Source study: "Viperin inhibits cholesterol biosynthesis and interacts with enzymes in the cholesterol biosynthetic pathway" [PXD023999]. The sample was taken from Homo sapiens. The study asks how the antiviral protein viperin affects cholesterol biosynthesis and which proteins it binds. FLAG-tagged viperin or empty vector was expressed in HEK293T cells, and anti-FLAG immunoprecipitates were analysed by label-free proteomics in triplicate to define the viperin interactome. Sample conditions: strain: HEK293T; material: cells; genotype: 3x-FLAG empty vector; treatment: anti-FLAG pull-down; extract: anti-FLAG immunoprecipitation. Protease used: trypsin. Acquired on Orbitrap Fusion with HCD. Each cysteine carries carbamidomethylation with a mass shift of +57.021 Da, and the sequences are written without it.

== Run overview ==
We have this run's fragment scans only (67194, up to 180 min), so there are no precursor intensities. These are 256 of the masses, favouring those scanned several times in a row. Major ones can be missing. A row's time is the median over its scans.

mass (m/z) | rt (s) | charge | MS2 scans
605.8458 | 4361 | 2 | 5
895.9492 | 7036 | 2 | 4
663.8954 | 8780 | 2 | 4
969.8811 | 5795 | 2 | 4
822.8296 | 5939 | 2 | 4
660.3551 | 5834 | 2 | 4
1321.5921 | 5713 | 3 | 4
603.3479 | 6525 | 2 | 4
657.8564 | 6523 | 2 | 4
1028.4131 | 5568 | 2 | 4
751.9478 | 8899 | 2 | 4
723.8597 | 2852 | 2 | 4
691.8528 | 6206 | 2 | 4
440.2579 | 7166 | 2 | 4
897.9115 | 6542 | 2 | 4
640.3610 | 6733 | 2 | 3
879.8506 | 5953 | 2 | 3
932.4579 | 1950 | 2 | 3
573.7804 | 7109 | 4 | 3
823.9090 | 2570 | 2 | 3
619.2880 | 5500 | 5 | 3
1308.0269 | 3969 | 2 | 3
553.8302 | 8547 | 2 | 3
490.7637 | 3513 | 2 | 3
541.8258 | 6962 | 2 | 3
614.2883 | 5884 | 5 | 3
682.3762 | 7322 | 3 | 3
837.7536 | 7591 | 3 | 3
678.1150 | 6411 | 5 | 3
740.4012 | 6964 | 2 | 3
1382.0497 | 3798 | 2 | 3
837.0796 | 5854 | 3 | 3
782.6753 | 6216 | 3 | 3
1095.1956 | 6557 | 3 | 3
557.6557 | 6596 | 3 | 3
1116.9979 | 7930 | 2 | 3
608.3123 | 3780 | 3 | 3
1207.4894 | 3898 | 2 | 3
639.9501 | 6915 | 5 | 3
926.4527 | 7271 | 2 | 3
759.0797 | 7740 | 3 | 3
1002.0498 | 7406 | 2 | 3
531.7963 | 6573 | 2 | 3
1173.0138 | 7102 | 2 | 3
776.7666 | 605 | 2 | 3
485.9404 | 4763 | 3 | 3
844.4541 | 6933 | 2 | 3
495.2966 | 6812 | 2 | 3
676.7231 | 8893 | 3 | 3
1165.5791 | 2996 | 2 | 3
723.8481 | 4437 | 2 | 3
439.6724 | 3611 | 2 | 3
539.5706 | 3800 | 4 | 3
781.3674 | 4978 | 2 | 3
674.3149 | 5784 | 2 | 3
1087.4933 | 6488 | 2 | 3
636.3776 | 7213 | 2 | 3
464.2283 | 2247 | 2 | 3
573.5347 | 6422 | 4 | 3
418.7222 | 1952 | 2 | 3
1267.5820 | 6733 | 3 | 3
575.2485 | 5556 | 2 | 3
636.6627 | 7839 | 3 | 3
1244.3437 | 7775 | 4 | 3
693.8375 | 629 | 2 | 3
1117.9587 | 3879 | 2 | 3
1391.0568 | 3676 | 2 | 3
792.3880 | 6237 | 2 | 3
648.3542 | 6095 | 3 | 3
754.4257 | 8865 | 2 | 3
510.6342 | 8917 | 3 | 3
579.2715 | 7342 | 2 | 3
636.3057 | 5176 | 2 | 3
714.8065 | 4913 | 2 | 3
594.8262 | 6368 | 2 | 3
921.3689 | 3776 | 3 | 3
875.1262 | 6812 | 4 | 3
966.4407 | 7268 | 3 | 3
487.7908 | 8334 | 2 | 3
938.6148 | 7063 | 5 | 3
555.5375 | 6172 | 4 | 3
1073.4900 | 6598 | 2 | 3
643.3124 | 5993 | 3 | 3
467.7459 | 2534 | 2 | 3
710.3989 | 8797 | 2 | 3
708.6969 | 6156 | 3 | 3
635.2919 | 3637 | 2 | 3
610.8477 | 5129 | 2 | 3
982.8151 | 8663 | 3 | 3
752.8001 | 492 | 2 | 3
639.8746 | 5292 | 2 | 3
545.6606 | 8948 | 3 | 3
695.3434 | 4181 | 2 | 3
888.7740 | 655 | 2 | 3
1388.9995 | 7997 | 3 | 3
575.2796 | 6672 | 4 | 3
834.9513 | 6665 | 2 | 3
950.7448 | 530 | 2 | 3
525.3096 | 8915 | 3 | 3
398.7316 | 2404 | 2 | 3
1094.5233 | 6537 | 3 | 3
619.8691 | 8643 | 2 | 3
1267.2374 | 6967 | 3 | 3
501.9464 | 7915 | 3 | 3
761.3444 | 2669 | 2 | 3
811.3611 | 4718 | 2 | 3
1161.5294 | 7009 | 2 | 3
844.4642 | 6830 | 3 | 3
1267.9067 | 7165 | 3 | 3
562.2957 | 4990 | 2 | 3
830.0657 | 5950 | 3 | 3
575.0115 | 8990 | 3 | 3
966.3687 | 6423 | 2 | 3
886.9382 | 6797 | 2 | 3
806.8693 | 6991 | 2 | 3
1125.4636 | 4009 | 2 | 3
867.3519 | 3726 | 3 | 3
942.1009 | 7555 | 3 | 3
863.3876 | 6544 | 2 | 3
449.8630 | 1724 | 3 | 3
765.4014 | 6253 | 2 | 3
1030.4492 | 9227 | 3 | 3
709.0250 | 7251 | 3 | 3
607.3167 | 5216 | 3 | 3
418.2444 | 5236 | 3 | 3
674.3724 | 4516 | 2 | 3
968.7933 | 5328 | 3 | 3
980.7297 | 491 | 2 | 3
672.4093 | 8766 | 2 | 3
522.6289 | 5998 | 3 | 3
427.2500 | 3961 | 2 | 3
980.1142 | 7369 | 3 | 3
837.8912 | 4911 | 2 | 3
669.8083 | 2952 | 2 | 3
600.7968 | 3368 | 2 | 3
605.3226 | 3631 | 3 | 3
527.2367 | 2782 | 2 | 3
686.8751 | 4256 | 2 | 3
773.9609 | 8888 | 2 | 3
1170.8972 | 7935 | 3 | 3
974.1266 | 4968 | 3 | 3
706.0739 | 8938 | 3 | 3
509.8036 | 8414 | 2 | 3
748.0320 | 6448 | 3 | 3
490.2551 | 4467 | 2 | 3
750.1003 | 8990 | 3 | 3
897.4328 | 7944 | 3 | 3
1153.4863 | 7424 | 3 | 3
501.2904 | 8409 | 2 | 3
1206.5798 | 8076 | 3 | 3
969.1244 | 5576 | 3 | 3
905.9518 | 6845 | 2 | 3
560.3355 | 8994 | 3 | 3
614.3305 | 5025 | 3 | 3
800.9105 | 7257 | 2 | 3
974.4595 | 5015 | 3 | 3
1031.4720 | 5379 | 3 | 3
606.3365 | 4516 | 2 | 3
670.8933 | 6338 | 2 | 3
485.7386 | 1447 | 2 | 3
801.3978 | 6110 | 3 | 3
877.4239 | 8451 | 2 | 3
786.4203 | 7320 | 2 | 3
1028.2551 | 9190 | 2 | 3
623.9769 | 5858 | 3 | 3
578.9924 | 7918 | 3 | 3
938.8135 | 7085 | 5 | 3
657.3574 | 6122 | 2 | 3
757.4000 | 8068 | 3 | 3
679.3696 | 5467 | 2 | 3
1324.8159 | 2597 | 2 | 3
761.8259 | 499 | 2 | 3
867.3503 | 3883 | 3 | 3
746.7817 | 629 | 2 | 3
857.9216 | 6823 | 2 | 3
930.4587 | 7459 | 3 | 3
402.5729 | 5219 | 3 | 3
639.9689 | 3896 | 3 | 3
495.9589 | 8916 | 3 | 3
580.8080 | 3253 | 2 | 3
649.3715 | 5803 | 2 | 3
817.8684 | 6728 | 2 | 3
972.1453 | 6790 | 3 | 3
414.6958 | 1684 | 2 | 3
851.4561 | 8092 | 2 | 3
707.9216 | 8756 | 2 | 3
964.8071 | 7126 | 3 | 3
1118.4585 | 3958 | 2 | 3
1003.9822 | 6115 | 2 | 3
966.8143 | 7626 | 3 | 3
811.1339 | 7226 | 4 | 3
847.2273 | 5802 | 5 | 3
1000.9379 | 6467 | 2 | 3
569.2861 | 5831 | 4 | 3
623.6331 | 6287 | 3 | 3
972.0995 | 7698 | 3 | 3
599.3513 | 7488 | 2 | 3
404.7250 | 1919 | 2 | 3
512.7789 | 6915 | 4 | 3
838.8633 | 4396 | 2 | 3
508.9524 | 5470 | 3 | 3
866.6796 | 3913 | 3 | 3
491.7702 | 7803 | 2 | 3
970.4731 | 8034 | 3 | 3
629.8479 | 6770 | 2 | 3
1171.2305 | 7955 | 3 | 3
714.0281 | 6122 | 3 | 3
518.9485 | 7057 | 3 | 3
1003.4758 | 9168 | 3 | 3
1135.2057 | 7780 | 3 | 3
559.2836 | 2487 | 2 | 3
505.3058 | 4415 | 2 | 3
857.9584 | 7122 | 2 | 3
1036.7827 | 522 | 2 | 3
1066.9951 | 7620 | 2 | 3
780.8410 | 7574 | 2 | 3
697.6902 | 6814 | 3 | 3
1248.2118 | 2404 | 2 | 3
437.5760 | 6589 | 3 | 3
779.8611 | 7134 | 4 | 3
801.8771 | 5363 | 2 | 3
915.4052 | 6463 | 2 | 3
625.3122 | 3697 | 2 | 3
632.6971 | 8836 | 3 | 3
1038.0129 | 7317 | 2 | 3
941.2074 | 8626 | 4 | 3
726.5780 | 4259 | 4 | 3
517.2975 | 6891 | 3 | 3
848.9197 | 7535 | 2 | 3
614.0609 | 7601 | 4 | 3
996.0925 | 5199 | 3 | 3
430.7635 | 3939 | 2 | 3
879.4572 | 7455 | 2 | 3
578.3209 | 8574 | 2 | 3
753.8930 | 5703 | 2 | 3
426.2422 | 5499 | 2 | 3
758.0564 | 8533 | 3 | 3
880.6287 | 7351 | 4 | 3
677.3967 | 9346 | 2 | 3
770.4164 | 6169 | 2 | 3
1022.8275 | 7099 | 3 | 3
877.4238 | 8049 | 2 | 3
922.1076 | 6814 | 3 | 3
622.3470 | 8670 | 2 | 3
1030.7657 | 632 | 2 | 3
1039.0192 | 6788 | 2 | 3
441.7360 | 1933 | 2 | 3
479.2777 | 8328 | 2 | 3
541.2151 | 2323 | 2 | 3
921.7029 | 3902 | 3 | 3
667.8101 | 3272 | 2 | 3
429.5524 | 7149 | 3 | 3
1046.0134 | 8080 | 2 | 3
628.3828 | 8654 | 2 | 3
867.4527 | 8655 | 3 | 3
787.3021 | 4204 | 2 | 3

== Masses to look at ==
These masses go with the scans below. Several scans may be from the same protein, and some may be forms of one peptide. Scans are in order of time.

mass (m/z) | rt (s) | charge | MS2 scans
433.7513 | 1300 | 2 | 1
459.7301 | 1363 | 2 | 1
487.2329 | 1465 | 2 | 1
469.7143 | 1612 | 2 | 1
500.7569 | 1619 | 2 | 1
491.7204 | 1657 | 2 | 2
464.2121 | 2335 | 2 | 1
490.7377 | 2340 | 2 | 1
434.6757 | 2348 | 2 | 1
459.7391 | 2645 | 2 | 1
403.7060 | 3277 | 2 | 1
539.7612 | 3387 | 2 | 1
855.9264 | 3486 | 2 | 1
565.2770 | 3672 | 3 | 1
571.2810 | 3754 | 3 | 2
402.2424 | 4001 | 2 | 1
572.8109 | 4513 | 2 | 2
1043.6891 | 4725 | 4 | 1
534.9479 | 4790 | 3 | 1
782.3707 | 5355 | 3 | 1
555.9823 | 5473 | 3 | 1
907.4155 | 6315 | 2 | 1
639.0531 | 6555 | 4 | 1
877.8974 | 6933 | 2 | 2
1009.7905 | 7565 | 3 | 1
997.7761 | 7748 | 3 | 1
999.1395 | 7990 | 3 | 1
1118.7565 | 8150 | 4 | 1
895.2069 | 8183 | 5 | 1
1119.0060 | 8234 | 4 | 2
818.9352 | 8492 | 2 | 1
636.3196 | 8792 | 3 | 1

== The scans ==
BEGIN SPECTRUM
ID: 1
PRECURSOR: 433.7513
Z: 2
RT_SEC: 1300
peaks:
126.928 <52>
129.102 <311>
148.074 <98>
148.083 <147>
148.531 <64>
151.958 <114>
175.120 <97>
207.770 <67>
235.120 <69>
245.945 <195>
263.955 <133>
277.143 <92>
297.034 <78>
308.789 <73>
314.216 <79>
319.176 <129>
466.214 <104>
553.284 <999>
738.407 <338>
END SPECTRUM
Marked peaks: 175.120 (y1) | 319.176 (y3) | 553.284 (y5) | 277.143 (y5++) | 738.407 (y7) | 314.216 (b3) | 235.120 (internal PH)
Top candidate: KGKPHGSR [98%]

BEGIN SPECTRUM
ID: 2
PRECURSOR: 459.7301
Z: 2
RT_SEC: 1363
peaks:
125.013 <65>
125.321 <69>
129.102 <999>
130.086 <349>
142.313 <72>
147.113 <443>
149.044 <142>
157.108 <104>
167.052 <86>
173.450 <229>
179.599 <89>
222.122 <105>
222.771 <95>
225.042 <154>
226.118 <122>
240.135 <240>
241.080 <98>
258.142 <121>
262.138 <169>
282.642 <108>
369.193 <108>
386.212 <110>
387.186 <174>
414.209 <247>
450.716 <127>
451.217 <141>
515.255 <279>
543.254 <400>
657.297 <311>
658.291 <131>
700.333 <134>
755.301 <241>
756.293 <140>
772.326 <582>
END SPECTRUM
Marked peaks: 147.113 (y1) | 258.142 (b2) | 515.255 (b4) | 129.102 (y1-H2O) | 130.086 (y1-NH3) | 387.186 (y3-NH3) | 240.135 (b2-H2O) | 450.716 (parent-H2O++) | 451.217 (parent-NH3++)
Top candidate: EKQEQEK [40%] / KEEQEQK [15%]
More than one sequence is compatible with the scan.

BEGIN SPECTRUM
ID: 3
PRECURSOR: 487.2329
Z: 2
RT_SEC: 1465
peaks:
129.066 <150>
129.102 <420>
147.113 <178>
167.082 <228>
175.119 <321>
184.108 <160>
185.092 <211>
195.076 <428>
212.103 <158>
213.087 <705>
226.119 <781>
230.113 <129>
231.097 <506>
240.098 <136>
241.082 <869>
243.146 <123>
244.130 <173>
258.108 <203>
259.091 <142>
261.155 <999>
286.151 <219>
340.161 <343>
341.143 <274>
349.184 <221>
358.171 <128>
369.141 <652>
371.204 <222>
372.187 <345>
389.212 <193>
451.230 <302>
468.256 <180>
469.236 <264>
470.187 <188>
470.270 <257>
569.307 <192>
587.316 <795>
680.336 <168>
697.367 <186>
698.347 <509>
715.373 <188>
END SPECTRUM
Marked peaks: 147.113 (y1) | 261.155 (y2) | 389.212 (y3) | 587.316 (y5) | 715.373 (y6) | 259.091 (b2) | 129.102 (y1-H2O) | 243.146 (y2-H2O) | 244.130 (y2-NH3) | 371.204 (y3-H2O) | 372.187 (y3-NH3) | 468.256 (y4-H2O) | 469.236 (y4-NH3) | 569.307 (y5-H2O) | 697.367 (y6-H2O) | 698.347 (y6-NH3) | 349.184 (y6-H2O++) | 241.082 (b2-H2O) | 369.141 (b3-H2O) | 470.187 (b4-H2O) | 231.097 (a2) | 212.103 (internal QT-H2O) | 226.119 (internal PQ) | 230.113 (internal QT) | 240.098 (internal EQ-H2O) | 258.108 (internal EQ) | 340.161 (internal PQN)
Top candidate: EEQTPQNK [99%]

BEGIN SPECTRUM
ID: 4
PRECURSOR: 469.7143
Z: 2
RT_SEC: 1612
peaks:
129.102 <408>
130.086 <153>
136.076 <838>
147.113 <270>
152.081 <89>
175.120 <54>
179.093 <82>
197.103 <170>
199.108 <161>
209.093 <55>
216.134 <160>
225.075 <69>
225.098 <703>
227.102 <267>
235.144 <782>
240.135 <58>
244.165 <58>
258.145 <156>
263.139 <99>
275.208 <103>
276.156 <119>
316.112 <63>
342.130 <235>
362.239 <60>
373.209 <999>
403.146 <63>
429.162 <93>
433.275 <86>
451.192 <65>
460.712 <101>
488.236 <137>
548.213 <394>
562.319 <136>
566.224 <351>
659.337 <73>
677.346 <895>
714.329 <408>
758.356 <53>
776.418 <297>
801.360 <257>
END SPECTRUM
Marked peaks: 147.113 (y1) | 276.156 (y2) | 373.209 (y3) | 488.236 (y4) | 714.329 (y6) | 801.360 (y7) | 225.098 (b2) | 451.192 (b4) | 566.224 (b5) | 129.102 (y1-H2O) | 130.086 (y1-NH3) | 258.145 (y2-H2O) | 548.213 (b5-H2O) | 197.103 (a2) | 460.712 (parent-H2O++) | 199.108 (internal PE-CO) | 209.093 (internal PE-H2O) | 227.102 (internal PE) | 342.130 (internal PED) | 429.162 (internal SPED)
Top candidate: HSPEDPEK [99%]
Probable co-eluting peptide: YVDEASKK (2+, m/z 470.24): 263.139 (b2) | 275.208 (y2) | 362.239 (y3) | 433.275 (y4) | 562.319 (y5) | 677.346 (y6) | 776.418 (y7)

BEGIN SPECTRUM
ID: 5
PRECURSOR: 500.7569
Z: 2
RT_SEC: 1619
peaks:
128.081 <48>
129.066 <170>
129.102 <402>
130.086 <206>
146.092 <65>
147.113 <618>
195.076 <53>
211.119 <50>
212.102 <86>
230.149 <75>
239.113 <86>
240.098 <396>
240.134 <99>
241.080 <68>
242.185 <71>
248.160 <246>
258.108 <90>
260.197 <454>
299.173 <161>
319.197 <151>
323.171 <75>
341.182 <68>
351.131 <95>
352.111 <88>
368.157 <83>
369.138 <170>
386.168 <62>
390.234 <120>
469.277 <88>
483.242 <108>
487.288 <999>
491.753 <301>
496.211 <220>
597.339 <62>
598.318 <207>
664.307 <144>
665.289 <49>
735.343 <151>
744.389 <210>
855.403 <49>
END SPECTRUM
Marked peaks: 147.113 (y1) | 248.160 (y2) | 319.197 (y3) | 390.234 (y4) | 487.288 (y5) | 744.389 (y7) | 386.168 (b3) | 129.102 (y1-H2O) | 130.086 (y1-NH3) | 230.149 (y2-H2O) | 469.277 (y5-H2O) | 597.339 (y6-H2O) | 598.318 (y6-NH3) | 299.173 (y6-H2O++) | 239.113 (b2-H2O) | 240.098 (b2-NH3) | 368.157 (b3-H2O) | 369.138 (b3-NH3) | 496.211 (b4-H2O) | 664.307 (b6-H2O) | 665.289 (b6-NH3) | 735.343 (b7-H2O) | 491.753 (parent-H2O++) | 240.134 (internal PAA) | 258.108 (internal QE) | 341.182 (internal PAAT)
Top candidate: QQEQPAATK [99%]

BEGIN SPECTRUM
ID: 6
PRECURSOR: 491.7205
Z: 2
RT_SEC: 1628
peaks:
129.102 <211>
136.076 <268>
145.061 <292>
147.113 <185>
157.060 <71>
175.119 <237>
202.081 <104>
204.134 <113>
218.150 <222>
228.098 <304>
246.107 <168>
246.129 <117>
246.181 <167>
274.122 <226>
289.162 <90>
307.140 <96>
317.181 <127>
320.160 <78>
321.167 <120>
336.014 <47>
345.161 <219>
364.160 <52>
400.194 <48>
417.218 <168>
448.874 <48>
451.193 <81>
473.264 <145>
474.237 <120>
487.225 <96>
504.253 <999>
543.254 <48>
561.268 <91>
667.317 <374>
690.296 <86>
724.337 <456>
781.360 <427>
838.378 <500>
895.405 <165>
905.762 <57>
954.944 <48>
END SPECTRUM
Marked peaks: 175.119 (y1) | 289.162 (y2) | 417.218 (y3) | 504.253 (y4) | 667.317 (y5) | 724.337 (y6) | 781.360 (y7) | 838.378 (y8) | 895.405 (y9) | 145.061 (b2) | 202.081 (b3) | 400.194 (y3-NH3) | 487.225 (y4-NH3) | 136.076 (imm. Y)
Top candidate: SGGGGYSQNR [99%]

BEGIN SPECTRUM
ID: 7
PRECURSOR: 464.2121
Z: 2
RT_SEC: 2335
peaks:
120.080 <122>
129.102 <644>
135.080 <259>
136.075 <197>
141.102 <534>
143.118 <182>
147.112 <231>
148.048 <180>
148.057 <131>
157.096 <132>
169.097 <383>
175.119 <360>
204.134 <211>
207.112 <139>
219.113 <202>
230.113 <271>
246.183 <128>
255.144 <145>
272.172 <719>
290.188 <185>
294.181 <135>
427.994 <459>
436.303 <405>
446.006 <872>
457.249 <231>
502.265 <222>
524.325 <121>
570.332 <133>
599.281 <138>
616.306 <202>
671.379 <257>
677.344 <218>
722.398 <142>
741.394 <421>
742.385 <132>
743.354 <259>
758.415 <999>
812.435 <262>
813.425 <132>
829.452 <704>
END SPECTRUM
Marked peaks: 175.119 (y1) | 272.172 (y2) | 502.265 (y4) | 616.306 (y5) | 255.144 (y2-NH3) | 599.281 (y5-NH3)
Top candidate: [Gln->pyro-Glu]-QEANTEPR [99%]

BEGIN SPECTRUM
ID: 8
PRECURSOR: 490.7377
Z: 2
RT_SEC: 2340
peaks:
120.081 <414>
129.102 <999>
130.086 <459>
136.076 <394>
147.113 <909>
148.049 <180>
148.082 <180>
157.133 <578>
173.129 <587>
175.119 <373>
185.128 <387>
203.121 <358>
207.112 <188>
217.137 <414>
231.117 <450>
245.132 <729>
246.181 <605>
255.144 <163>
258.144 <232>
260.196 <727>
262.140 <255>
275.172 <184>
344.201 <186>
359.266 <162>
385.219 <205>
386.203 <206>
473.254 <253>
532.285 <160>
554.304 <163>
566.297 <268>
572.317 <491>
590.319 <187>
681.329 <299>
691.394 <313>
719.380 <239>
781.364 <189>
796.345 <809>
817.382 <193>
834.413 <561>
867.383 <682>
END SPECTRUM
Marked peaks: 147.113 (y1) | 275.172 (y2) | 566.297 (y4) | 681.329 (y5) | 796.345 (y6) | 867.383 (y7) | 185.128 (b2) | 129.102 (y1-H2O) | 130.086 (y1-NH3) | 258.144 (y2-NH3) | 385.219 (y3-H2O) | 386.203 (y3-NH3) | 157.133 (a2) | 136.076 (imm. Y)
Top candidate: LADDYQQK [99%]

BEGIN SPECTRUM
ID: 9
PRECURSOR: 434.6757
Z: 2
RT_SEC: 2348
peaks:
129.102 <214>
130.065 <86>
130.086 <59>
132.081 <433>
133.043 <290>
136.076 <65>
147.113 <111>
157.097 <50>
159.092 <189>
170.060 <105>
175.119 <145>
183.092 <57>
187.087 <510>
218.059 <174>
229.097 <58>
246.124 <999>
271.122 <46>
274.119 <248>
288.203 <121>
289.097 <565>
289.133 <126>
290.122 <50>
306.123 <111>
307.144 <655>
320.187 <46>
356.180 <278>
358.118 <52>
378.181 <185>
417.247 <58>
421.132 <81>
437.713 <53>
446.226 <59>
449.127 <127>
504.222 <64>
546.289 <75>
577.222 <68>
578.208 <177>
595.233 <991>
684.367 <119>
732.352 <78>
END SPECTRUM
Marked peaks: 147.113 (y1) | 307.144 (y2) | 378.181 (y3) | 595.233 (y5) | 274.119 (b2) | 129.102 (y1-H2O) | 130.086 (y1-NH3) | 289.133 (y2-H2O) | 578.208 (y5-NH3) | 246.124 (a2) | 218.059 (internal CG) | 289.097 (internal CGA) | 449.127 (internal CGAC) | 133.043 (imm. C(cam)) | 159.092 (imm. W)
Top candidate: SWCGACK [98%]

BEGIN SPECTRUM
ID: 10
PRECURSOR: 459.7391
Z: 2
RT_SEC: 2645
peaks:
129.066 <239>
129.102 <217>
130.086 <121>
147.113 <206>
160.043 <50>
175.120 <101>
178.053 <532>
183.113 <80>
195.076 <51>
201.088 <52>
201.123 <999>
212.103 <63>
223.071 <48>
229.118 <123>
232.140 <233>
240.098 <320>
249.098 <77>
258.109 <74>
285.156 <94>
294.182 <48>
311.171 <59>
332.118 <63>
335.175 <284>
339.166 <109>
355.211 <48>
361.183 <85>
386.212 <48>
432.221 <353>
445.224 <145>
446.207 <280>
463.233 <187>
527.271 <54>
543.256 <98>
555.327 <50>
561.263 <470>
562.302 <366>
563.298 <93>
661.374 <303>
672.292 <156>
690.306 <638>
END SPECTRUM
Marked peaks: 147.113 (y1) | 335.175 (y3) | 463.233 (y4) | 562.302 (y5) | 661.374 (y6) | 258.109 (b2) | 129.102 (y1-H2O) | 130.086 (y1-NH3) | 445.224 (y4-H2O) | 446.207 (y4-NH3) | 240.098 (b2-H2O) | 339.166 (b3-H2O) | 285.156 (internal VQG)
Top candidate: EQVVQGMK [99%]

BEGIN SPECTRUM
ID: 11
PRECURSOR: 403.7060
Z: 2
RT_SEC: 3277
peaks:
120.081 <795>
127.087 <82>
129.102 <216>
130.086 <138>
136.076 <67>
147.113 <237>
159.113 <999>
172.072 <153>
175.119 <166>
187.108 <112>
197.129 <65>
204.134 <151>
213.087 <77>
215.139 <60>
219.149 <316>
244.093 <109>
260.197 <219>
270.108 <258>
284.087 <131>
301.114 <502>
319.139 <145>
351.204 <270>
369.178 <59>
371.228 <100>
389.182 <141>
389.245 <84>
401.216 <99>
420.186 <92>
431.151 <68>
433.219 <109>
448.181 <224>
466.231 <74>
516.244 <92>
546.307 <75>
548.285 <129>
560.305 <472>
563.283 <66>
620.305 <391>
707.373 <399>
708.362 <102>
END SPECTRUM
Marked peaks: 147.113 (y1) | 204.134 (y2) | 351.204 (y3) | 466.231 (y4) | 563.283 (y5) | 620.305 (y6) | 187.108 (b2) | 129.102 (y1-H2O) | 130.086 (y1-NH3) | 159.113 (a2) | 213.087 (internal PD) | 270.108 (internal GPD) | 369.178 (internal VGPD) | 120.081 (imm. F)
Top candidate: SVGPDFGK [99%]

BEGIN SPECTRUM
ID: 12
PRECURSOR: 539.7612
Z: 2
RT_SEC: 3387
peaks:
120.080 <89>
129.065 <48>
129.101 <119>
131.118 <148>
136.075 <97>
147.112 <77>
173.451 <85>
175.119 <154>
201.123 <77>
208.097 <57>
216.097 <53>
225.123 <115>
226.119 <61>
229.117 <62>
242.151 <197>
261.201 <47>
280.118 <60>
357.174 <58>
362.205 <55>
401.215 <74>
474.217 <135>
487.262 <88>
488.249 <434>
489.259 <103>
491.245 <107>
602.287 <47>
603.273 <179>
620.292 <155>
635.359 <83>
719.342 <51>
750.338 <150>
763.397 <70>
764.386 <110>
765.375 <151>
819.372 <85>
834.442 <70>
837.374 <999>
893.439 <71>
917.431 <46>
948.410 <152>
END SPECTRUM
Marked peaks: 175.119 (y1) | 401.215 (y3) | 488.249 (y4) | 603.273 (y5) | 750.338 (y6) | 837.374 (y7) | 242.151 (b2) | 819.372 (y7-H2O) | 948.410 (y8-NH3) | 474.217 (y8-H2O++) | 225.123 (b2-NH3) | 216.097 (internal QS) | 120.080 (imm. F)
Top candidate: LQSFDSPER [99%]

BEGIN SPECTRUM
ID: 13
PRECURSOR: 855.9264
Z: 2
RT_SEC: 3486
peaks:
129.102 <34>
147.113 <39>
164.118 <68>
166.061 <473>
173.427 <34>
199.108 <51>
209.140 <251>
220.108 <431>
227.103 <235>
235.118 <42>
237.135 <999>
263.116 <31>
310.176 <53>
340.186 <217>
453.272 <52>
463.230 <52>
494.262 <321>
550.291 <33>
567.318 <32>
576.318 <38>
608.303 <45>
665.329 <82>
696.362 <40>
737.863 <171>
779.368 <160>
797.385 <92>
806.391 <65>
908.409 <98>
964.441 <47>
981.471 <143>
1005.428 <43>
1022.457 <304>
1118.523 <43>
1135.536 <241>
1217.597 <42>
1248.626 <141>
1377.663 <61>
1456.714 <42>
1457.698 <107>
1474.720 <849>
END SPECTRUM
Marked peaks: 147.113 (y1) | 310.176 (y2) | 494.262 (y4) | 608.303 (y5) | 665.329 (y6) | 779.368 (y7) | 908.409 (y8) | 1022.457 (y9) | 1135.536 (y10) | 1248.626 (y11) | 1377.663 (y12) | 1474.720 (y13) | 737.863 (y13++) | 806.391 (y14++) | 237.135 (b2) | 463.230 (b4) | 576.318 (b5) | 1217.597 (b11) | 129.102 (y1-H2O) | 1005.428 (y9-NH3) | 1118.523 (y10-NH3) | 1456.714 (y13-H2O) | 1457.698 (y13-NH3) | 797.385 (y14-H2O++) | 209.140 (a2) | 199.108 (internal PE-CO) | 227.103 (internal PE) | 235.118 (internal HP) | 340.186 (internal PEI) | 453.272 (internal PEII)
Top candidate: VHPEIINENGNPSYK [99%]

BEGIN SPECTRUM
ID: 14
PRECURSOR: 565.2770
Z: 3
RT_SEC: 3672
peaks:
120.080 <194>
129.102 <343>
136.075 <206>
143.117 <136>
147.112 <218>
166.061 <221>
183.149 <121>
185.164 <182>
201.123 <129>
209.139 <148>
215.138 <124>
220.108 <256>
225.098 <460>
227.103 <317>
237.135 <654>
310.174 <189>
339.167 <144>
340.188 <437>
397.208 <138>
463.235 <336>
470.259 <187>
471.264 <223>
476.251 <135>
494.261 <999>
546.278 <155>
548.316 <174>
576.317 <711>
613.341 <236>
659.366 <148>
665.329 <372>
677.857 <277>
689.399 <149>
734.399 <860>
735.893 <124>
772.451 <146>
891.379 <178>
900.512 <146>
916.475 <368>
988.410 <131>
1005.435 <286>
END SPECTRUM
Compared with scan 13, the neutral mass is about 17.03 Da lighter. The peaks in common include that scan's b2, b4, b5, y1, y2, y4 and y6. Shifted by that mass: scan 13's y8 to 891.379, y9 to 1005.435.
Marked peaks: 147.112 (y1) | 310.174 (y2) | 397.208 (y3) | 494.261 (y4) | 665.329 (y6) | 891.379 (y8) | 1005.435 (y9) | 237.135 (b2) | 463.235 (b4) | 576.317 (b5) | 689.399 (b6) | 129.102 (y1-H2O) | 476.251 (y4-H2O) | 988.410 (y9-NH3) | 209.139 (a2) | 548.316 (a5) | 227.103 (internal PE) | 340.188 (internal PEI) | 470.259 (internal EIIN) | 136.075 (imm. Y)
Top candidate: VHPEIINEN[Ammonia-loss]GNPSYK [55%] / VHPEIIN[Ammonia-loss]ENGNPSYK [15%]
Same sequence; the site is what is uncertain.

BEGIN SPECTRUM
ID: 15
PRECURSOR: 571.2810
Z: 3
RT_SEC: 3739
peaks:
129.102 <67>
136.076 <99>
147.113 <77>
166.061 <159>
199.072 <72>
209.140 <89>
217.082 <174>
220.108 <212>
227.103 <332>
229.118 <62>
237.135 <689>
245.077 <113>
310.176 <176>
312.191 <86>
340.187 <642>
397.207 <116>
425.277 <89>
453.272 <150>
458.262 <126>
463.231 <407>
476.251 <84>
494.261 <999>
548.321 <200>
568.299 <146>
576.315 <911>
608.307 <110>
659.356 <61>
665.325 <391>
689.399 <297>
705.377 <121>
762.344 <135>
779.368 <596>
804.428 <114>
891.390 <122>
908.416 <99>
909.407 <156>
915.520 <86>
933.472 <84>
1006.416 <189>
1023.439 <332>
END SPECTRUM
Compared with scan 13, the neutral mass is about 0.98 Da heavier. The peaks in common include scan 13's b5, y1, y2, y4, y5, y6, y7 and y8. Shifted by that mass: scan 13's y9 to 1023.439.
Marked peaks: 147.113 (y1) | 310.176 (y2) | 397.207 (y3) | 494.261 (y4) | 608.307 (y5) | 665.325 (y6) | 779.368 (y7) | 908.416 (y8) | 1023.439 (y9) | 237.135 (b2) | 463.231 (b4) | 576.315 (b5) | 689.399 (b6) | 804.428 (b7) | 933.472 (b8) | 129.102 (y1-H2O) | 476.251 (y4-H2O) | 762.344 (y7-NH3) | 891.390 (y8-NH3) | 1006.416 (y9-NH3) | 209.140 (a2) | 548.321 (a5) | 217.082 (internal N[Deamidated]E-CO) | 227.103 (internal PE) | 229.118 (internal IN[Deamidated]) | 245.077 (internal N[Deamidated]E) | 340.187 (internal PEI) | 453.272 (internal PEII) | 568.299 (internal PEIIN[Deamidated]) | 136.076 (imm. Y)
Top candidate: VHPEIIN[Deamidated]ENGNPSYK [95%]

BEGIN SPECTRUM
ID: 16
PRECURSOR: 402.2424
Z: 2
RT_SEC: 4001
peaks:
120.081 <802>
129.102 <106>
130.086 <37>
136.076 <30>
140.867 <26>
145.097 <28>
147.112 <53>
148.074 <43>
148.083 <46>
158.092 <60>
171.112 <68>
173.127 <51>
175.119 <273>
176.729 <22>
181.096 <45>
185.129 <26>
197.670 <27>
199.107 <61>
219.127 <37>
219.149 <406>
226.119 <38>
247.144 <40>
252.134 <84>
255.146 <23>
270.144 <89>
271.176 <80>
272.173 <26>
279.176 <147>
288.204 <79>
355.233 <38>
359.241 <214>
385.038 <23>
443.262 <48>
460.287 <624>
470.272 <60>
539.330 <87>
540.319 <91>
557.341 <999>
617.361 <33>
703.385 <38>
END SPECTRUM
Marked peaks: 175.119 (y1) | 288.204 (y2) | 359.241 (y3) | 460.287 (y4) | 557.341 (y5) | 279.176 (y5++) | 247.144 (b2) | 158.092 (y1-NH3) | 271.176 (y2-NH3) | 443.262 (y4-NH3) | 539.330 (y5-H2O) | 540.319 (y5-NH3) | 219.149 (a2) | 171.112 (internal PT-CO) | 181.096 (internal PT-H2O) | 185.129 (internal AL) | 199.107 (internal PT) | 252.134 (internal PTA-H2O) | 270.144 (internal PTA) | 120.081 (imm. F)
Top candidate: FVPTALR [95%]

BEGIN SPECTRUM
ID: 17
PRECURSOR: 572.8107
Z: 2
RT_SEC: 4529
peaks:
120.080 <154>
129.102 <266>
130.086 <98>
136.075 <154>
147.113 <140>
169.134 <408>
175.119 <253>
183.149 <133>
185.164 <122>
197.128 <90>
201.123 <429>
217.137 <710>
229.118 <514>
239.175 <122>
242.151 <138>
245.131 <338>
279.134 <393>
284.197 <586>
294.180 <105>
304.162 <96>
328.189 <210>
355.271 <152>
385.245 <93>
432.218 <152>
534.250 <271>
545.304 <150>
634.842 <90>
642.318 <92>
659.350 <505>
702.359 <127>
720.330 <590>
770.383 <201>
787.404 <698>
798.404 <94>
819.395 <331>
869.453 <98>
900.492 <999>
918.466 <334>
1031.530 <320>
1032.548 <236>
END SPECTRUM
Marked peaks: 175.119 (y1) | 304.162 (y2) | 432.218 (y3) | 545.304 (y4) | 659.350 (y5) | 787.404 (y6) | 900.492 (y7) | 1031.530 (y8) | 245.131 (b2) | 642.318 (y5-NH3) | 770.383 (y6-NH3) | 217.137 (a2) | 242.151 (internal LQ)
Top candidate: IMLQNLQER [99%]

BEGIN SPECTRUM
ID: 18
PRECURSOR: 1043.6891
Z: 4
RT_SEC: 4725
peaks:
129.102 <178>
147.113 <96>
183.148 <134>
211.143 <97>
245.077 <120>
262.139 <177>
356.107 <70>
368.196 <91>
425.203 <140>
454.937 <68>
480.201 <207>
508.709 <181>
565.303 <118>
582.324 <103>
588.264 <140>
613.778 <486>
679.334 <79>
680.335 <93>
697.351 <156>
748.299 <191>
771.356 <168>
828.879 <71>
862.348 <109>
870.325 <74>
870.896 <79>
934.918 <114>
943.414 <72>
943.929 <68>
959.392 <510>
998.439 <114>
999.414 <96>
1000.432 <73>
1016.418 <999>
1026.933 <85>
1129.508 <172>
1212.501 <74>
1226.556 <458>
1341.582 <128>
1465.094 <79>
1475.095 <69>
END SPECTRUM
Marked peaks: 147.113 (y1) | 262.139 (y2) | 425.203 (y3) | 588.264 (y4) | 748.299 (y5) | 862.348 (y6) | 959.392 (y7) | 480.201 (y7++) | 1016.418 (y8) | 508.709 (y8++) | 1129.508 (y9) | 1226.556 (y10) | 613.778 (y10++) | 1341.582 (y11) | 582.324 (b5) | 697.351 (b6) | 998.439 (b9) | 771.356 (b15++) | 828.879 (b16++) | 943.414 (b18++) | 1000.432 (b19++) | 129.102 (y1-H2O) | 368.196 (b3-H2O) | 565.303 (b5-NH3) | 679.334 (b6-H2O) | 680.335 (b6-NH3) | 870.896 (b17-NH3++) | 934.918 (b18-NH3++) | 1465.094 (b28-NH3++) | 183.148 (internal PL-CO) | 211.143 (internal PL) | 245.077 (internal ED)
Top candidate: QEKPVN[Deamidated]GEDKGDSGVDTQNSEGNADEEDPLGPNCYYDK [85%]

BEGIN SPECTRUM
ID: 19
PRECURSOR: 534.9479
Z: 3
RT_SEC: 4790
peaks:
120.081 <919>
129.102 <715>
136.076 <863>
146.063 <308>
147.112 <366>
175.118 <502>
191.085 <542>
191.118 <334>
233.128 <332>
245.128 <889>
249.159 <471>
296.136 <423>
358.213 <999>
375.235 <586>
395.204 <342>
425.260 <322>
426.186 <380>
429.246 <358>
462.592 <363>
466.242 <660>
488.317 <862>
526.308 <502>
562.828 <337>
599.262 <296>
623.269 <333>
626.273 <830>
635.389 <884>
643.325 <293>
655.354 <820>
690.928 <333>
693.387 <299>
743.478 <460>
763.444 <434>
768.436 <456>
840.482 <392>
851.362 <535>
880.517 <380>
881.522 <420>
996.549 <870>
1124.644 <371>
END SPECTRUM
Marked peaks: 175.118 (y1) | 425.260 (y3) | 526.308 (y4) | 655.354 (y5) | 768.436 (y6) | 881.522 (y7) | 996.549 (y8) | 1124.644 (y9) | 562.828 (y9++) | 191.085 (a2) | 136.076 (imm. Y)
Top candidate: MSPYKDILETHLR [99%]
Probable co-eluting peptide: SHAVACVNQFIISR (3+, m/z 534.61): 296.136 (b3) | 375.235 (y3) | 395.204 (b4) | 466.242 (b5) | 488.317 (y4) | 626.273 (b6) | 635.389 (y5) | 763.444 (y6)

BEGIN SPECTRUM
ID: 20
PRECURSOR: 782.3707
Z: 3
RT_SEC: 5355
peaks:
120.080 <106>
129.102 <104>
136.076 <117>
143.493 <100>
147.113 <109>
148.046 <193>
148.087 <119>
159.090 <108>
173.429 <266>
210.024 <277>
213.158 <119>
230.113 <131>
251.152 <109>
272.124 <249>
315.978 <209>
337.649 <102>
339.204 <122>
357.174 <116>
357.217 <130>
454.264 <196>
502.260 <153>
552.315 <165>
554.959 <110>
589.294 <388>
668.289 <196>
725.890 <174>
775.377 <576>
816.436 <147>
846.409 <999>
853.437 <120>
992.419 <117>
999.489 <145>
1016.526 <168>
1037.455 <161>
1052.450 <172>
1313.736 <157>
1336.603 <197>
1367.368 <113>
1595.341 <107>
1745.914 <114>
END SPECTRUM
Marked peaks: none
Top candidate: unassigned

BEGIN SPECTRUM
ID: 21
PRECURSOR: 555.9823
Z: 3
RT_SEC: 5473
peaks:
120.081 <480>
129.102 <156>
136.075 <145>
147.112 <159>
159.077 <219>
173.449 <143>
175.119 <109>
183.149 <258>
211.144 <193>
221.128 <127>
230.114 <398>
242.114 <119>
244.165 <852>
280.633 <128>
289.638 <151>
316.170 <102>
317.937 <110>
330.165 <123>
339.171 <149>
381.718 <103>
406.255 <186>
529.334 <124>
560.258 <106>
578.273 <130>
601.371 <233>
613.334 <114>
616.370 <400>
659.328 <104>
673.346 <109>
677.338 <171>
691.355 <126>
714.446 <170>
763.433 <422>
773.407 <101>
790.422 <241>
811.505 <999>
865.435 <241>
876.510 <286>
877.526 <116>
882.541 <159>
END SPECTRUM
Marked peaks: 147.112 (y1) | 244.165 (y2) | 529.334 (y5) | 616.370 (y6) | 763.433 (y7) | 876.510 (y8) | 211.144 (b2) | 691.355 (b7) | 790.422 (b8) | 129.102 (y1-H2O) | 673.346 (b7-H2O) | 183.149 (a2) | 159.077 (internal SA) | 230.114 (internal QT) | 120.081 (imm. F)
Top candidate: LPGGHQTVLFSATLPK [99%]

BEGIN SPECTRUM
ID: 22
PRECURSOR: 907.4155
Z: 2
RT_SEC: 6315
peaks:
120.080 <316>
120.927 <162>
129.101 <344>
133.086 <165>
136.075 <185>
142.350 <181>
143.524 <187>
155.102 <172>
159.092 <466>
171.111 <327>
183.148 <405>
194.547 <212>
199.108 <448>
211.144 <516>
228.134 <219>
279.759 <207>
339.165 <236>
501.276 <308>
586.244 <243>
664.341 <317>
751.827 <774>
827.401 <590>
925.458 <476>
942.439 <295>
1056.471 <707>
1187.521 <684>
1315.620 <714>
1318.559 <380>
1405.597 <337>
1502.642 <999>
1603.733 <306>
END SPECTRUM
Marked peaks: 501.276 (y5) | 664.341 (y6) | 827.401 (y7) | 942.439 (y8) | 1056.471 (y9) | 1187.521 (y10) | 1318.559 (y11) | 1405.597 (y12) | 1502.642 (y13) | 751.827 (y13++) | 211.144 (b2) | 183.148 (a2) | 171.111 (internal PT-CO) | 199.108 (internal PT) | 136.075 (imm. Y)
Top candidate: LPTPSMMNDYYAASPR [99%]

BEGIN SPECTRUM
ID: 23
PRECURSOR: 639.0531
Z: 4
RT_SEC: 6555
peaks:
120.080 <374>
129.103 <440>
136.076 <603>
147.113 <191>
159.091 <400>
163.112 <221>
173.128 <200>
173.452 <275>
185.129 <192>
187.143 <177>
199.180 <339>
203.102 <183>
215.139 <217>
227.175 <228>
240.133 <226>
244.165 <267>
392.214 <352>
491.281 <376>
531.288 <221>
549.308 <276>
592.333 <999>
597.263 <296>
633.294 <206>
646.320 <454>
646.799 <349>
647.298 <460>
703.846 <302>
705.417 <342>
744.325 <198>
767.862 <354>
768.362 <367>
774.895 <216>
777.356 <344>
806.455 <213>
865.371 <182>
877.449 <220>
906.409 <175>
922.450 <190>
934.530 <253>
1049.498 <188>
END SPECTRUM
Marked peaks: 531.288 (y4) | 646.320 (y5) | 777.356 (y6) | 906.409 (y7) | 597.263 (b10++) | 646.799 (b11++) | 767.862 (b13++) | 647.298 (b11++ iso1) | 768.362 (b13++ iso1)
Top candidate: EQRDPTVHDDVLELEMDELNR [90%]

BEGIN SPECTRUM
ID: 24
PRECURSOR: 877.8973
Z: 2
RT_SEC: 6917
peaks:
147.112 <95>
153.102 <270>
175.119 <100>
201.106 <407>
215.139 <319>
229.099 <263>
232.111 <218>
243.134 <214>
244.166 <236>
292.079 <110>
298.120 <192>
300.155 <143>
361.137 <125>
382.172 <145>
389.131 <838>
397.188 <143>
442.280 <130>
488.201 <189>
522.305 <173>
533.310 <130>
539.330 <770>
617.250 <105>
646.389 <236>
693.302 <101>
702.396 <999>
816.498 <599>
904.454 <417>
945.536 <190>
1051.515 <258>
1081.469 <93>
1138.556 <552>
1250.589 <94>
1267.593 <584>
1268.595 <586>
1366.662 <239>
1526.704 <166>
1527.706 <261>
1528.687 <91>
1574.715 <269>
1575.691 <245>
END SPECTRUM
Marked peaks: 175.119 (y1) | 442.280 (y4) | 539.330 (y5) | 702.396 (y6) | 904.454 (y8) | 1051.515 (y9) | 1138.556 (y10) | 1267.593 (y11) | 1366.662 (y12) | 1526.704 (y13) | 229.099 (b2) | 389.131 (b3) | 488.201 (b4) | 617.250 (b5) | 522.305 (y5-NH3) | 1250.589 (y11-NH3) | 201.106 (a2) | 361.137 (a3) | 292.079 (internal MC) | 1268.595 (y11 iso1) | 1527.706 (y13 iso1)
Top candidate: PMCVESFSDYPPLGR [99%]

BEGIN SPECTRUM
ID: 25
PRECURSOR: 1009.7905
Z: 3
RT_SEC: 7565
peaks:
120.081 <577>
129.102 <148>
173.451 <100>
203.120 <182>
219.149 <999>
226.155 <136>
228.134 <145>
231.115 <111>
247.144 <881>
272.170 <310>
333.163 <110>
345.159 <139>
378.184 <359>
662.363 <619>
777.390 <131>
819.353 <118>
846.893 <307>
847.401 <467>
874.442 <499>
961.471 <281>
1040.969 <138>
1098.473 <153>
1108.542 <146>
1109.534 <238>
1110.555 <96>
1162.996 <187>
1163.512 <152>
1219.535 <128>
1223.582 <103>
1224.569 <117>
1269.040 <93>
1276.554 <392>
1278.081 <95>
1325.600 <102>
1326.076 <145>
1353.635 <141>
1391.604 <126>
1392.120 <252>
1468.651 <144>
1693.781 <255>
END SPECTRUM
Marked peaks: 272.170 (y2) | 662.363 (y6) | 777.390 (y7) | 874.442 (y8) | 961.471 (y9) | 1108.542 (y10) | 1223.582 (y11) | 846.893 (y15++) | 1325.600 (y23++) | 247.144 (b2) | 378.184 (b3) | 219.149 (a2) | 203.120 (internal VM-CO) | 226.155 (internal PK) | 228.134 (internal NL) | 231.115 (internal VM) | 345.159 (internal MVN) | 120.081 (imm. F) | 847.401 (y15++ iso1)
Top candidate: FVMVNLEDEEEPKDEDFSPDGGYIPR [90%]

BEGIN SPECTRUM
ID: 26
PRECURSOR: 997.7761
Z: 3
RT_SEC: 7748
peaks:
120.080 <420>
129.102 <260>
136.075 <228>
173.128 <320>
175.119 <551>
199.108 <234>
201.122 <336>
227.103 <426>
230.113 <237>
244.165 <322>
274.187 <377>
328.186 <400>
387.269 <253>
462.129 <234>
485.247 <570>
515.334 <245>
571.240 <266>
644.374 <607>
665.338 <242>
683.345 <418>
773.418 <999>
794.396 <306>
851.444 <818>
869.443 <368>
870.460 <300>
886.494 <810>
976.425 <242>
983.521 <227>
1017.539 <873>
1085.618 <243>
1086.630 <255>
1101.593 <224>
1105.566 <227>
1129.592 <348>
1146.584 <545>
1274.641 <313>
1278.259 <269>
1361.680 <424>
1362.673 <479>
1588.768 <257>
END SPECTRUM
Marked peaks: 175.119 (y1) | 274.187 (y2) | 387.269 (y3) | 515.334 (y4) | 644.374 (y5) | 773.418 (y6) | 886.494 (y7) | 1017.539 (y8) | 1146.584 (y9) | 1274.641 (y10) | 1361.680 (y11) | 794.396 (y13++) | 201.122 (b2) | 173.128 (a2) | 199.108 (internal PE-CO) | 227.103 (internal PE) | 462.129 (internal CGED) | 571.240 (internal PESQE) | 1362.673 (y11 iso1)
Top candidate: SLLCGEDEAADENPESQEMLEEQLVR [99%]

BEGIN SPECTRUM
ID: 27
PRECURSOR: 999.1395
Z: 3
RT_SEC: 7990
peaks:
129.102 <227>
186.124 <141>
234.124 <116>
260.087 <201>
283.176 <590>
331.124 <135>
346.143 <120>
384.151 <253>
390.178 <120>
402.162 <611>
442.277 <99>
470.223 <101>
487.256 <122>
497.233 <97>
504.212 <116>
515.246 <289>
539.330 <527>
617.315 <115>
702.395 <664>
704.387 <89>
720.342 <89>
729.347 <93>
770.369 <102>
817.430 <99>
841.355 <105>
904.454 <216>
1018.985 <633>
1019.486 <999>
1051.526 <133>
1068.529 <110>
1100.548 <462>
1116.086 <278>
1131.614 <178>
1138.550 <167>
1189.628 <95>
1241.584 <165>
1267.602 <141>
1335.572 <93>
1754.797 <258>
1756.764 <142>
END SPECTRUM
Compared with scan 24, the neutral mass is about 1240.62 Da heavier. Recurring here: that scan's y4, y5, y6, y8, y9, y10 and y11.
Marked peaks: 442.277 (y4) | 539.330 (y5) | 702.395 (y6) | 817.430 (y7) | 904.454 (y8) | 1051.526 (y9) | 1138.550 (y10) | 1267.602 (y11) | 1754.797 (y15) | 1018.985 (y18++) | 1068.529 (y19++) | 260.087 (b3) | 331.124 (b4) | 402.162 (b5) | 515.246 (b6) | 729.347 (b8) | 384.151 (b5-H2O) | 497.233 (b6-H2O) | 186.124 (internal GK) | 283.176 (internal PGK) | 346.143 (internal VDM) | 1019.486 (y18++ iso1)
Top candidate: SGDAAIVDMVPGKPMCVESFSDYPPLGR [99%]

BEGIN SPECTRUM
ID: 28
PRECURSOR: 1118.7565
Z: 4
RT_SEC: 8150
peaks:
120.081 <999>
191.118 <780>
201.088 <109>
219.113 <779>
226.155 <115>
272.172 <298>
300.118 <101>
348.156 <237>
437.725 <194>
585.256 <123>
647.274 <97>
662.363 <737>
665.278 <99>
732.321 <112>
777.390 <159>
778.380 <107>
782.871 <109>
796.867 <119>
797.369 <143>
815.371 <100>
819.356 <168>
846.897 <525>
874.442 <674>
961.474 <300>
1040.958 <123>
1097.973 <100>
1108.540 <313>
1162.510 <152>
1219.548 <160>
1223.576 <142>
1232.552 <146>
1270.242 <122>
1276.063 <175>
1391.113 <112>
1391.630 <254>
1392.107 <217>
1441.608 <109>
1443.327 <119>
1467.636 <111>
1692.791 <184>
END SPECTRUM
Compared with scan 25, this peptide measures about 1444.65 Da heavier. Shared peaks include scan 25's y2, y6, y7, y8, y9, y10, y11 and y15++.
Marked peaks: 272.172 (y2) | 662.363 (y6) | 777.390 (y7) | 874.442 (y8) | 437.725 (y8++) | 961.474 (y9) | 1108.540 (y10) | 1223.576 (y11) | 1467.636 (y13) | 1692.791 (y15) | 846.897 (y15++) | 1097.973 (y19++) | 732.321 (y19+++) | 1276.063 (y22++) | 1391.113 (y24++) | 219.113 (b2) | 348.156 (b3) | 665.278 (b6) | 796.867 (b14++) | 1232.552 (b32+++) | 647.274 (b6-H2O) | 191.118 (a2) | 201.088 (internal AE) | 226.155 (internal PK) | 300.118 (internal SPD) | 585.256 (internal PKDED) | 120.081 (imm. F) | 797.369 (b14++ iso1)
Top candidate: FAESTEISELSHNFVMVNLEDEEEPKDEDFSPDGGYIPR [90%]

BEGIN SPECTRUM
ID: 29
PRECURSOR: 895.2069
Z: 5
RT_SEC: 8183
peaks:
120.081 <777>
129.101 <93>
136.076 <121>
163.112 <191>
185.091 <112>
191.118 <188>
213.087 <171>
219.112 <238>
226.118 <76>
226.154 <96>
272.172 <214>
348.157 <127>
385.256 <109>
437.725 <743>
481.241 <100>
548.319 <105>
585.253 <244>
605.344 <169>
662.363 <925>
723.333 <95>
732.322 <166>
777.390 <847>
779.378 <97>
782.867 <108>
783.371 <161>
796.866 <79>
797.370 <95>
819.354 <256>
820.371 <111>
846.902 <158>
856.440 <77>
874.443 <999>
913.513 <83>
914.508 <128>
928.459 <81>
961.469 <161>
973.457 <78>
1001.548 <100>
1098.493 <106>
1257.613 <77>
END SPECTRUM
The same neutral mass as scan 28, at another charge. The peaks in common include scan 28's y2, y6, y7, y8, y8++, y9, y15++ and y19+++.
Marked peaks: 272.172 (y2) | 385.256 (y3) | 548.319 (y4) | 605.344 (y5) | 662.363 (y6) | 777.390 (y7) | 874.443 (y8) | 437.725 (y8++) | 961.469 (y9) | 481.241 (y9++) | 846.902 (y15++) | 732.322 (y19+++) | 219.112 (b2) | 348.157 (b3) | 723.333 (b13++) | 796.866 (b14++) | 191.118 (a2) | 185.091 (internal SP) | 213.087 (internal PD) | 226.154 (internal PK) | 585.253 (internal PKDED) | 120.081 (imm. F) | 136.076 (imm. Y) | 797.370 (b14++ iso1)
Top candidate: FAESTEISELSHNFVMVNLEDEEEPKDEDFSPDGGYIPR [90%]

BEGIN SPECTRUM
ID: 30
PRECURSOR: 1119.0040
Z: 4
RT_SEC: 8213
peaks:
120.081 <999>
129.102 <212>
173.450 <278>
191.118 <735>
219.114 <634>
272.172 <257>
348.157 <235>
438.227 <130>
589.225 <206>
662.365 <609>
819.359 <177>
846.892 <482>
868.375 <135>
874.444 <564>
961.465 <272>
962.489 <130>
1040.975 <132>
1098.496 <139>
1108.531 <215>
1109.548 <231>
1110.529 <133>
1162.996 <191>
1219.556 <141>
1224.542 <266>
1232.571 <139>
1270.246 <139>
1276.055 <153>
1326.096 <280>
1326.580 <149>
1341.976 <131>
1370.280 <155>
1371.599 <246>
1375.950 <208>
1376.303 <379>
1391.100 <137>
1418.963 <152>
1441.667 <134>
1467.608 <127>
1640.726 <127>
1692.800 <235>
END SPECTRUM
Marked peaks: 272.172 (y2) | 662.365 (y6) | 874.444 (y8) | 961.465 (y9) | 1108.531 (y10) | 1692.800 (y15) | 846.892 (y15++) | 1276.055 (y22++) | 1391.100 (y24++) | 219.114 (b2) | 348.157 (b3) | 1326.096 (b23++) | 191.118 (a2) | 120.081 (imm. F)
Top candidate: FAESTEISELSHNFVMVNLEDEEEPKDEDFSPDGGYIPR at M+1 [40%] / FAESTEISELSHN[Deamidated]FVMVNLEDEEEPKDEDFSPDGGYIPR [35%] / FAESTEISELSHNFVMVN[Deamidated]LEDEEEPKDEDFSPDGGYIPR [5%]

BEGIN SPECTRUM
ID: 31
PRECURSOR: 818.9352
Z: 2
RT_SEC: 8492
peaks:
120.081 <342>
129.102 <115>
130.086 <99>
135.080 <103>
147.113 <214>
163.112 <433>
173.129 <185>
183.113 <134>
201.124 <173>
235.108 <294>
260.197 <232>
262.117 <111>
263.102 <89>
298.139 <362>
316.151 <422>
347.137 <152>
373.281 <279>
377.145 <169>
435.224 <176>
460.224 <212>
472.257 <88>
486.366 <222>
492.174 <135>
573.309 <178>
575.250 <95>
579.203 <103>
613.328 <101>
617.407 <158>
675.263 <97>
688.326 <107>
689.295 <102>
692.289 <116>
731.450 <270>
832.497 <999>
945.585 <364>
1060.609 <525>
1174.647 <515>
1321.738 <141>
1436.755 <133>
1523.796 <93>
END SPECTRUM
Marked peaks: 147.113 (y1) | 260.197 (y2) | 373.281 (y3) | 486.366 (y4) | 617.407 (y5) | 731.450 (y6) | 832.497 (y7) | 945.585 (y8) | 1060.609 (y9) | 1174.647 (y10) | 1436.755 (y12) | 201.124 (b2) | 316.151 (b3) | 692.289 (b6) | 129.102 (y1-H2O) | 130.086 (y1-NH3) | 183.113 (b2-H2O) | 298.139 (b3-H2O) | 675.263 (b6-NH3) | 173.129 (a2) | 235.108 (internal DF-CO) | 262.117 (internal FN) | 263.102 (internal DF) | 347.137 (internal TNM) | 377.145 (internal DFN) | 460.224 (internal ITNM) | 472.257 (internal NMLL) | 492.174 (internal DFND) | 120.081 (imm. F)
Top candidate: LSDFNDITNMLLLK [99%]

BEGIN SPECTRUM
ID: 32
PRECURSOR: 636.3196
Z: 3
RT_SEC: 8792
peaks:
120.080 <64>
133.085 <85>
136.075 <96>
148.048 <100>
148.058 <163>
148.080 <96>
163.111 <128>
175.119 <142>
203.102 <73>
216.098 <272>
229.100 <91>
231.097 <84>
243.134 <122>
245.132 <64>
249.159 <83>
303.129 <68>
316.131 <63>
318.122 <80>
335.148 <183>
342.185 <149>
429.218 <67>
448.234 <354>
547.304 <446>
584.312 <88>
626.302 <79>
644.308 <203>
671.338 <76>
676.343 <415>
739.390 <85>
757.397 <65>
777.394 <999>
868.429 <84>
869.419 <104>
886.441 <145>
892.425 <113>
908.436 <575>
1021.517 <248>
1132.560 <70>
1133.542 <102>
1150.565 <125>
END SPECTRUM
Marked peaks: 175.119 (y1) | 335.148 (y2) | 448.234 (y3) | 547.304 (y4) | 676.343 (y5) | 777.394 (y6) | 908.436 (y7) | 1021.517 (y8) | 1150.565 (y9) | 216.098 (b2) | 303.129 (b3) | 644.308 (b6) | 757.397 (b7) | 886.441 (b8) | 318.122 (y2-NH3) | 1132.560 (y9-H2O) | 1133.542 (y9-NH3) | 626.302 (b6-H2O) | 739.390 (b7-H2O) | 868.429 (b8-H2O) | 869.419 (b8-NH3) | 203.102 (internal TE-CO) | 229.100 (internal PM) | 231.097 (internal TE) | 243.134 (internal LE) | 245.132 (internal ML) | 316.131 (internal SPM) | 342.185 (internal PML) | 429.218 (internal SPML) | 584.312 (internal PMLLE)
Top candidate: SQSPMLLELMTEVLCR [99%]

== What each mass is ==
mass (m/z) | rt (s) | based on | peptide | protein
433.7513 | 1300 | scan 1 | KGKPHGSR | ZNF638
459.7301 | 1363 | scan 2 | EKQEQEK (only a guess) | -
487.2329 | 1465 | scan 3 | EEQTPQNK | LDHA
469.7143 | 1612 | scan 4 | HSPEDPEK | PRKDC
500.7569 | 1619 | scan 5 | QQEQPAATK | RFC5
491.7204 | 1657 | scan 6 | SGGGGYSQNR | HNRNPUL1
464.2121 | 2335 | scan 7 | [Gln->pyro-Glu]-QEANTEPR | SRP68
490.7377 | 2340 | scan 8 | LADDYQQK | MAP7D3
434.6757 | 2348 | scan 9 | SWCGACK | TXNDC12
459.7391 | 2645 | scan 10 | EQVVQGMK | TXNDC12
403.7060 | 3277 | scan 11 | SVGPDFGK | PRKDC
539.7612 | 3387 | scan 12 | LQSFDSPER | RBM6
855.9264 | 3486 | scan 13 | VHPEIINENGNPSYK | TXNDC12
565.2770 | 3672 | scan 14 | VHPEIINEN[Ammonia-loss]GNPSYK (uncertain) | TXNDC12, if the peptide is right
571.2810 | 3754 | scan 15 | VHPEIIN[Deamidated]ENGNPSYK | TXNDC12
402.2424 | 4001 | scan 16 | FVPTALR | WBP11 (or a close relative)
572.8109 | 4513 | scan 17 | IMLQNLQER | MAP7D3
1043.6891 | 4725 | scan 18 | QEKPVN[Deamidated]GEDKGDSGVDTQNSEGNADEEDPLGPNCYYDK | LSM14A
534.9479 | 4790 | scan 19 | MSPYKDILETHLR | PRKDC
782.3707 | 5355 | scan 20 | unlabelled | -
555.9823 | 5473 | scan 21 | LPGGHQTVLFSATLPK | DDX54
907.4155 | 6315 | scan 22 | LPTPSMMNDYYAASPR | ZNF638
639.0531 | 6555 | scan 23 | EQRDPTVHDDVLELEMDELNR | PRKDC
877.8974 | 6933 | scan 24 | PMCVESFSDYPPLGR | EEF1A1 (or a close relative)
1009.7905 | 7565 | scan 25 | FVMVNLEDEEEPKDEDFSPDGGYIPR | TXNDC12
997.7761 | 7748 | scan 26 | SLLCGEDEAADENPESQEMLEEQLVR | XPO5
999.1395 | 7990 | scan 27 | SGDAAIVDMVPGKPMCVESFSDYPPLGR | EEF1A1 (or a close relative)
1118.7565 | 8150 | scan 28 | FAESTEISELSHNFVMVNLEDEEEPKDEDFSPDGGYIPR | TXNDC12
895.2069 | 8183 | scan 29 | FAESTEISELSHNFVMVNLEDEEEPKDEDFSPDGGYIPR | TXNDC12
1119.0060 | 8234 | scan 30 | FAESTEISELSHNFVMVNLEDEEEPKDEDFSPDGGYIPR at M+1 (only a guess) | TXNDC12, if the peptide is right
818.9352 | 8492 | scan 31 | LSDFNDITNMLLLK | PRKDC
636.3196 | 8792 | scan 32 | SQSPMLLELMTEVLCR | PRKDC

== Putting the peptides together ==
- Scans 1 and 22: 2 peptides of Zinc finger protein 638 (ZNF638, Q14966). These scans cover residues 96-103 and 407-422 of its 1978 residues.
- Scans 4, 11, 19, 23, 31 and 32: 6 peptides of DNA-dependent protein kinase catalytic subunit (PRKDC, P78527). These scans cover residues 693-700, 1408-1420, 1753-1768, 2070-2090, 2695-2702 and 3656-3669 of its 4128 residues.
- Scans 8 and 17: 2 peptides of MAP7 domain-containing protein 3 (MAP7D3, Q8IWC1). These scans cover residues 155-162 and 700-708 of its 876 residues.
- Scans 9, 10, 13, 15, 25, 28 and 29: 5 peptides of Thioredoxin domain-containing protein 12 (TXNDC12, O95881). These scans cover residues 64-70, 76-114, 124-138 and 145-152 of its 172 residues. Scans 14 and 30 may belong here too.
- Scans 24 and 27: 2 peptides of Elongation factor 1-alpha 1 (EEF1A1, P68104). These scans cover residues 396-423 of its 462 residues. Each could also come from a close relative.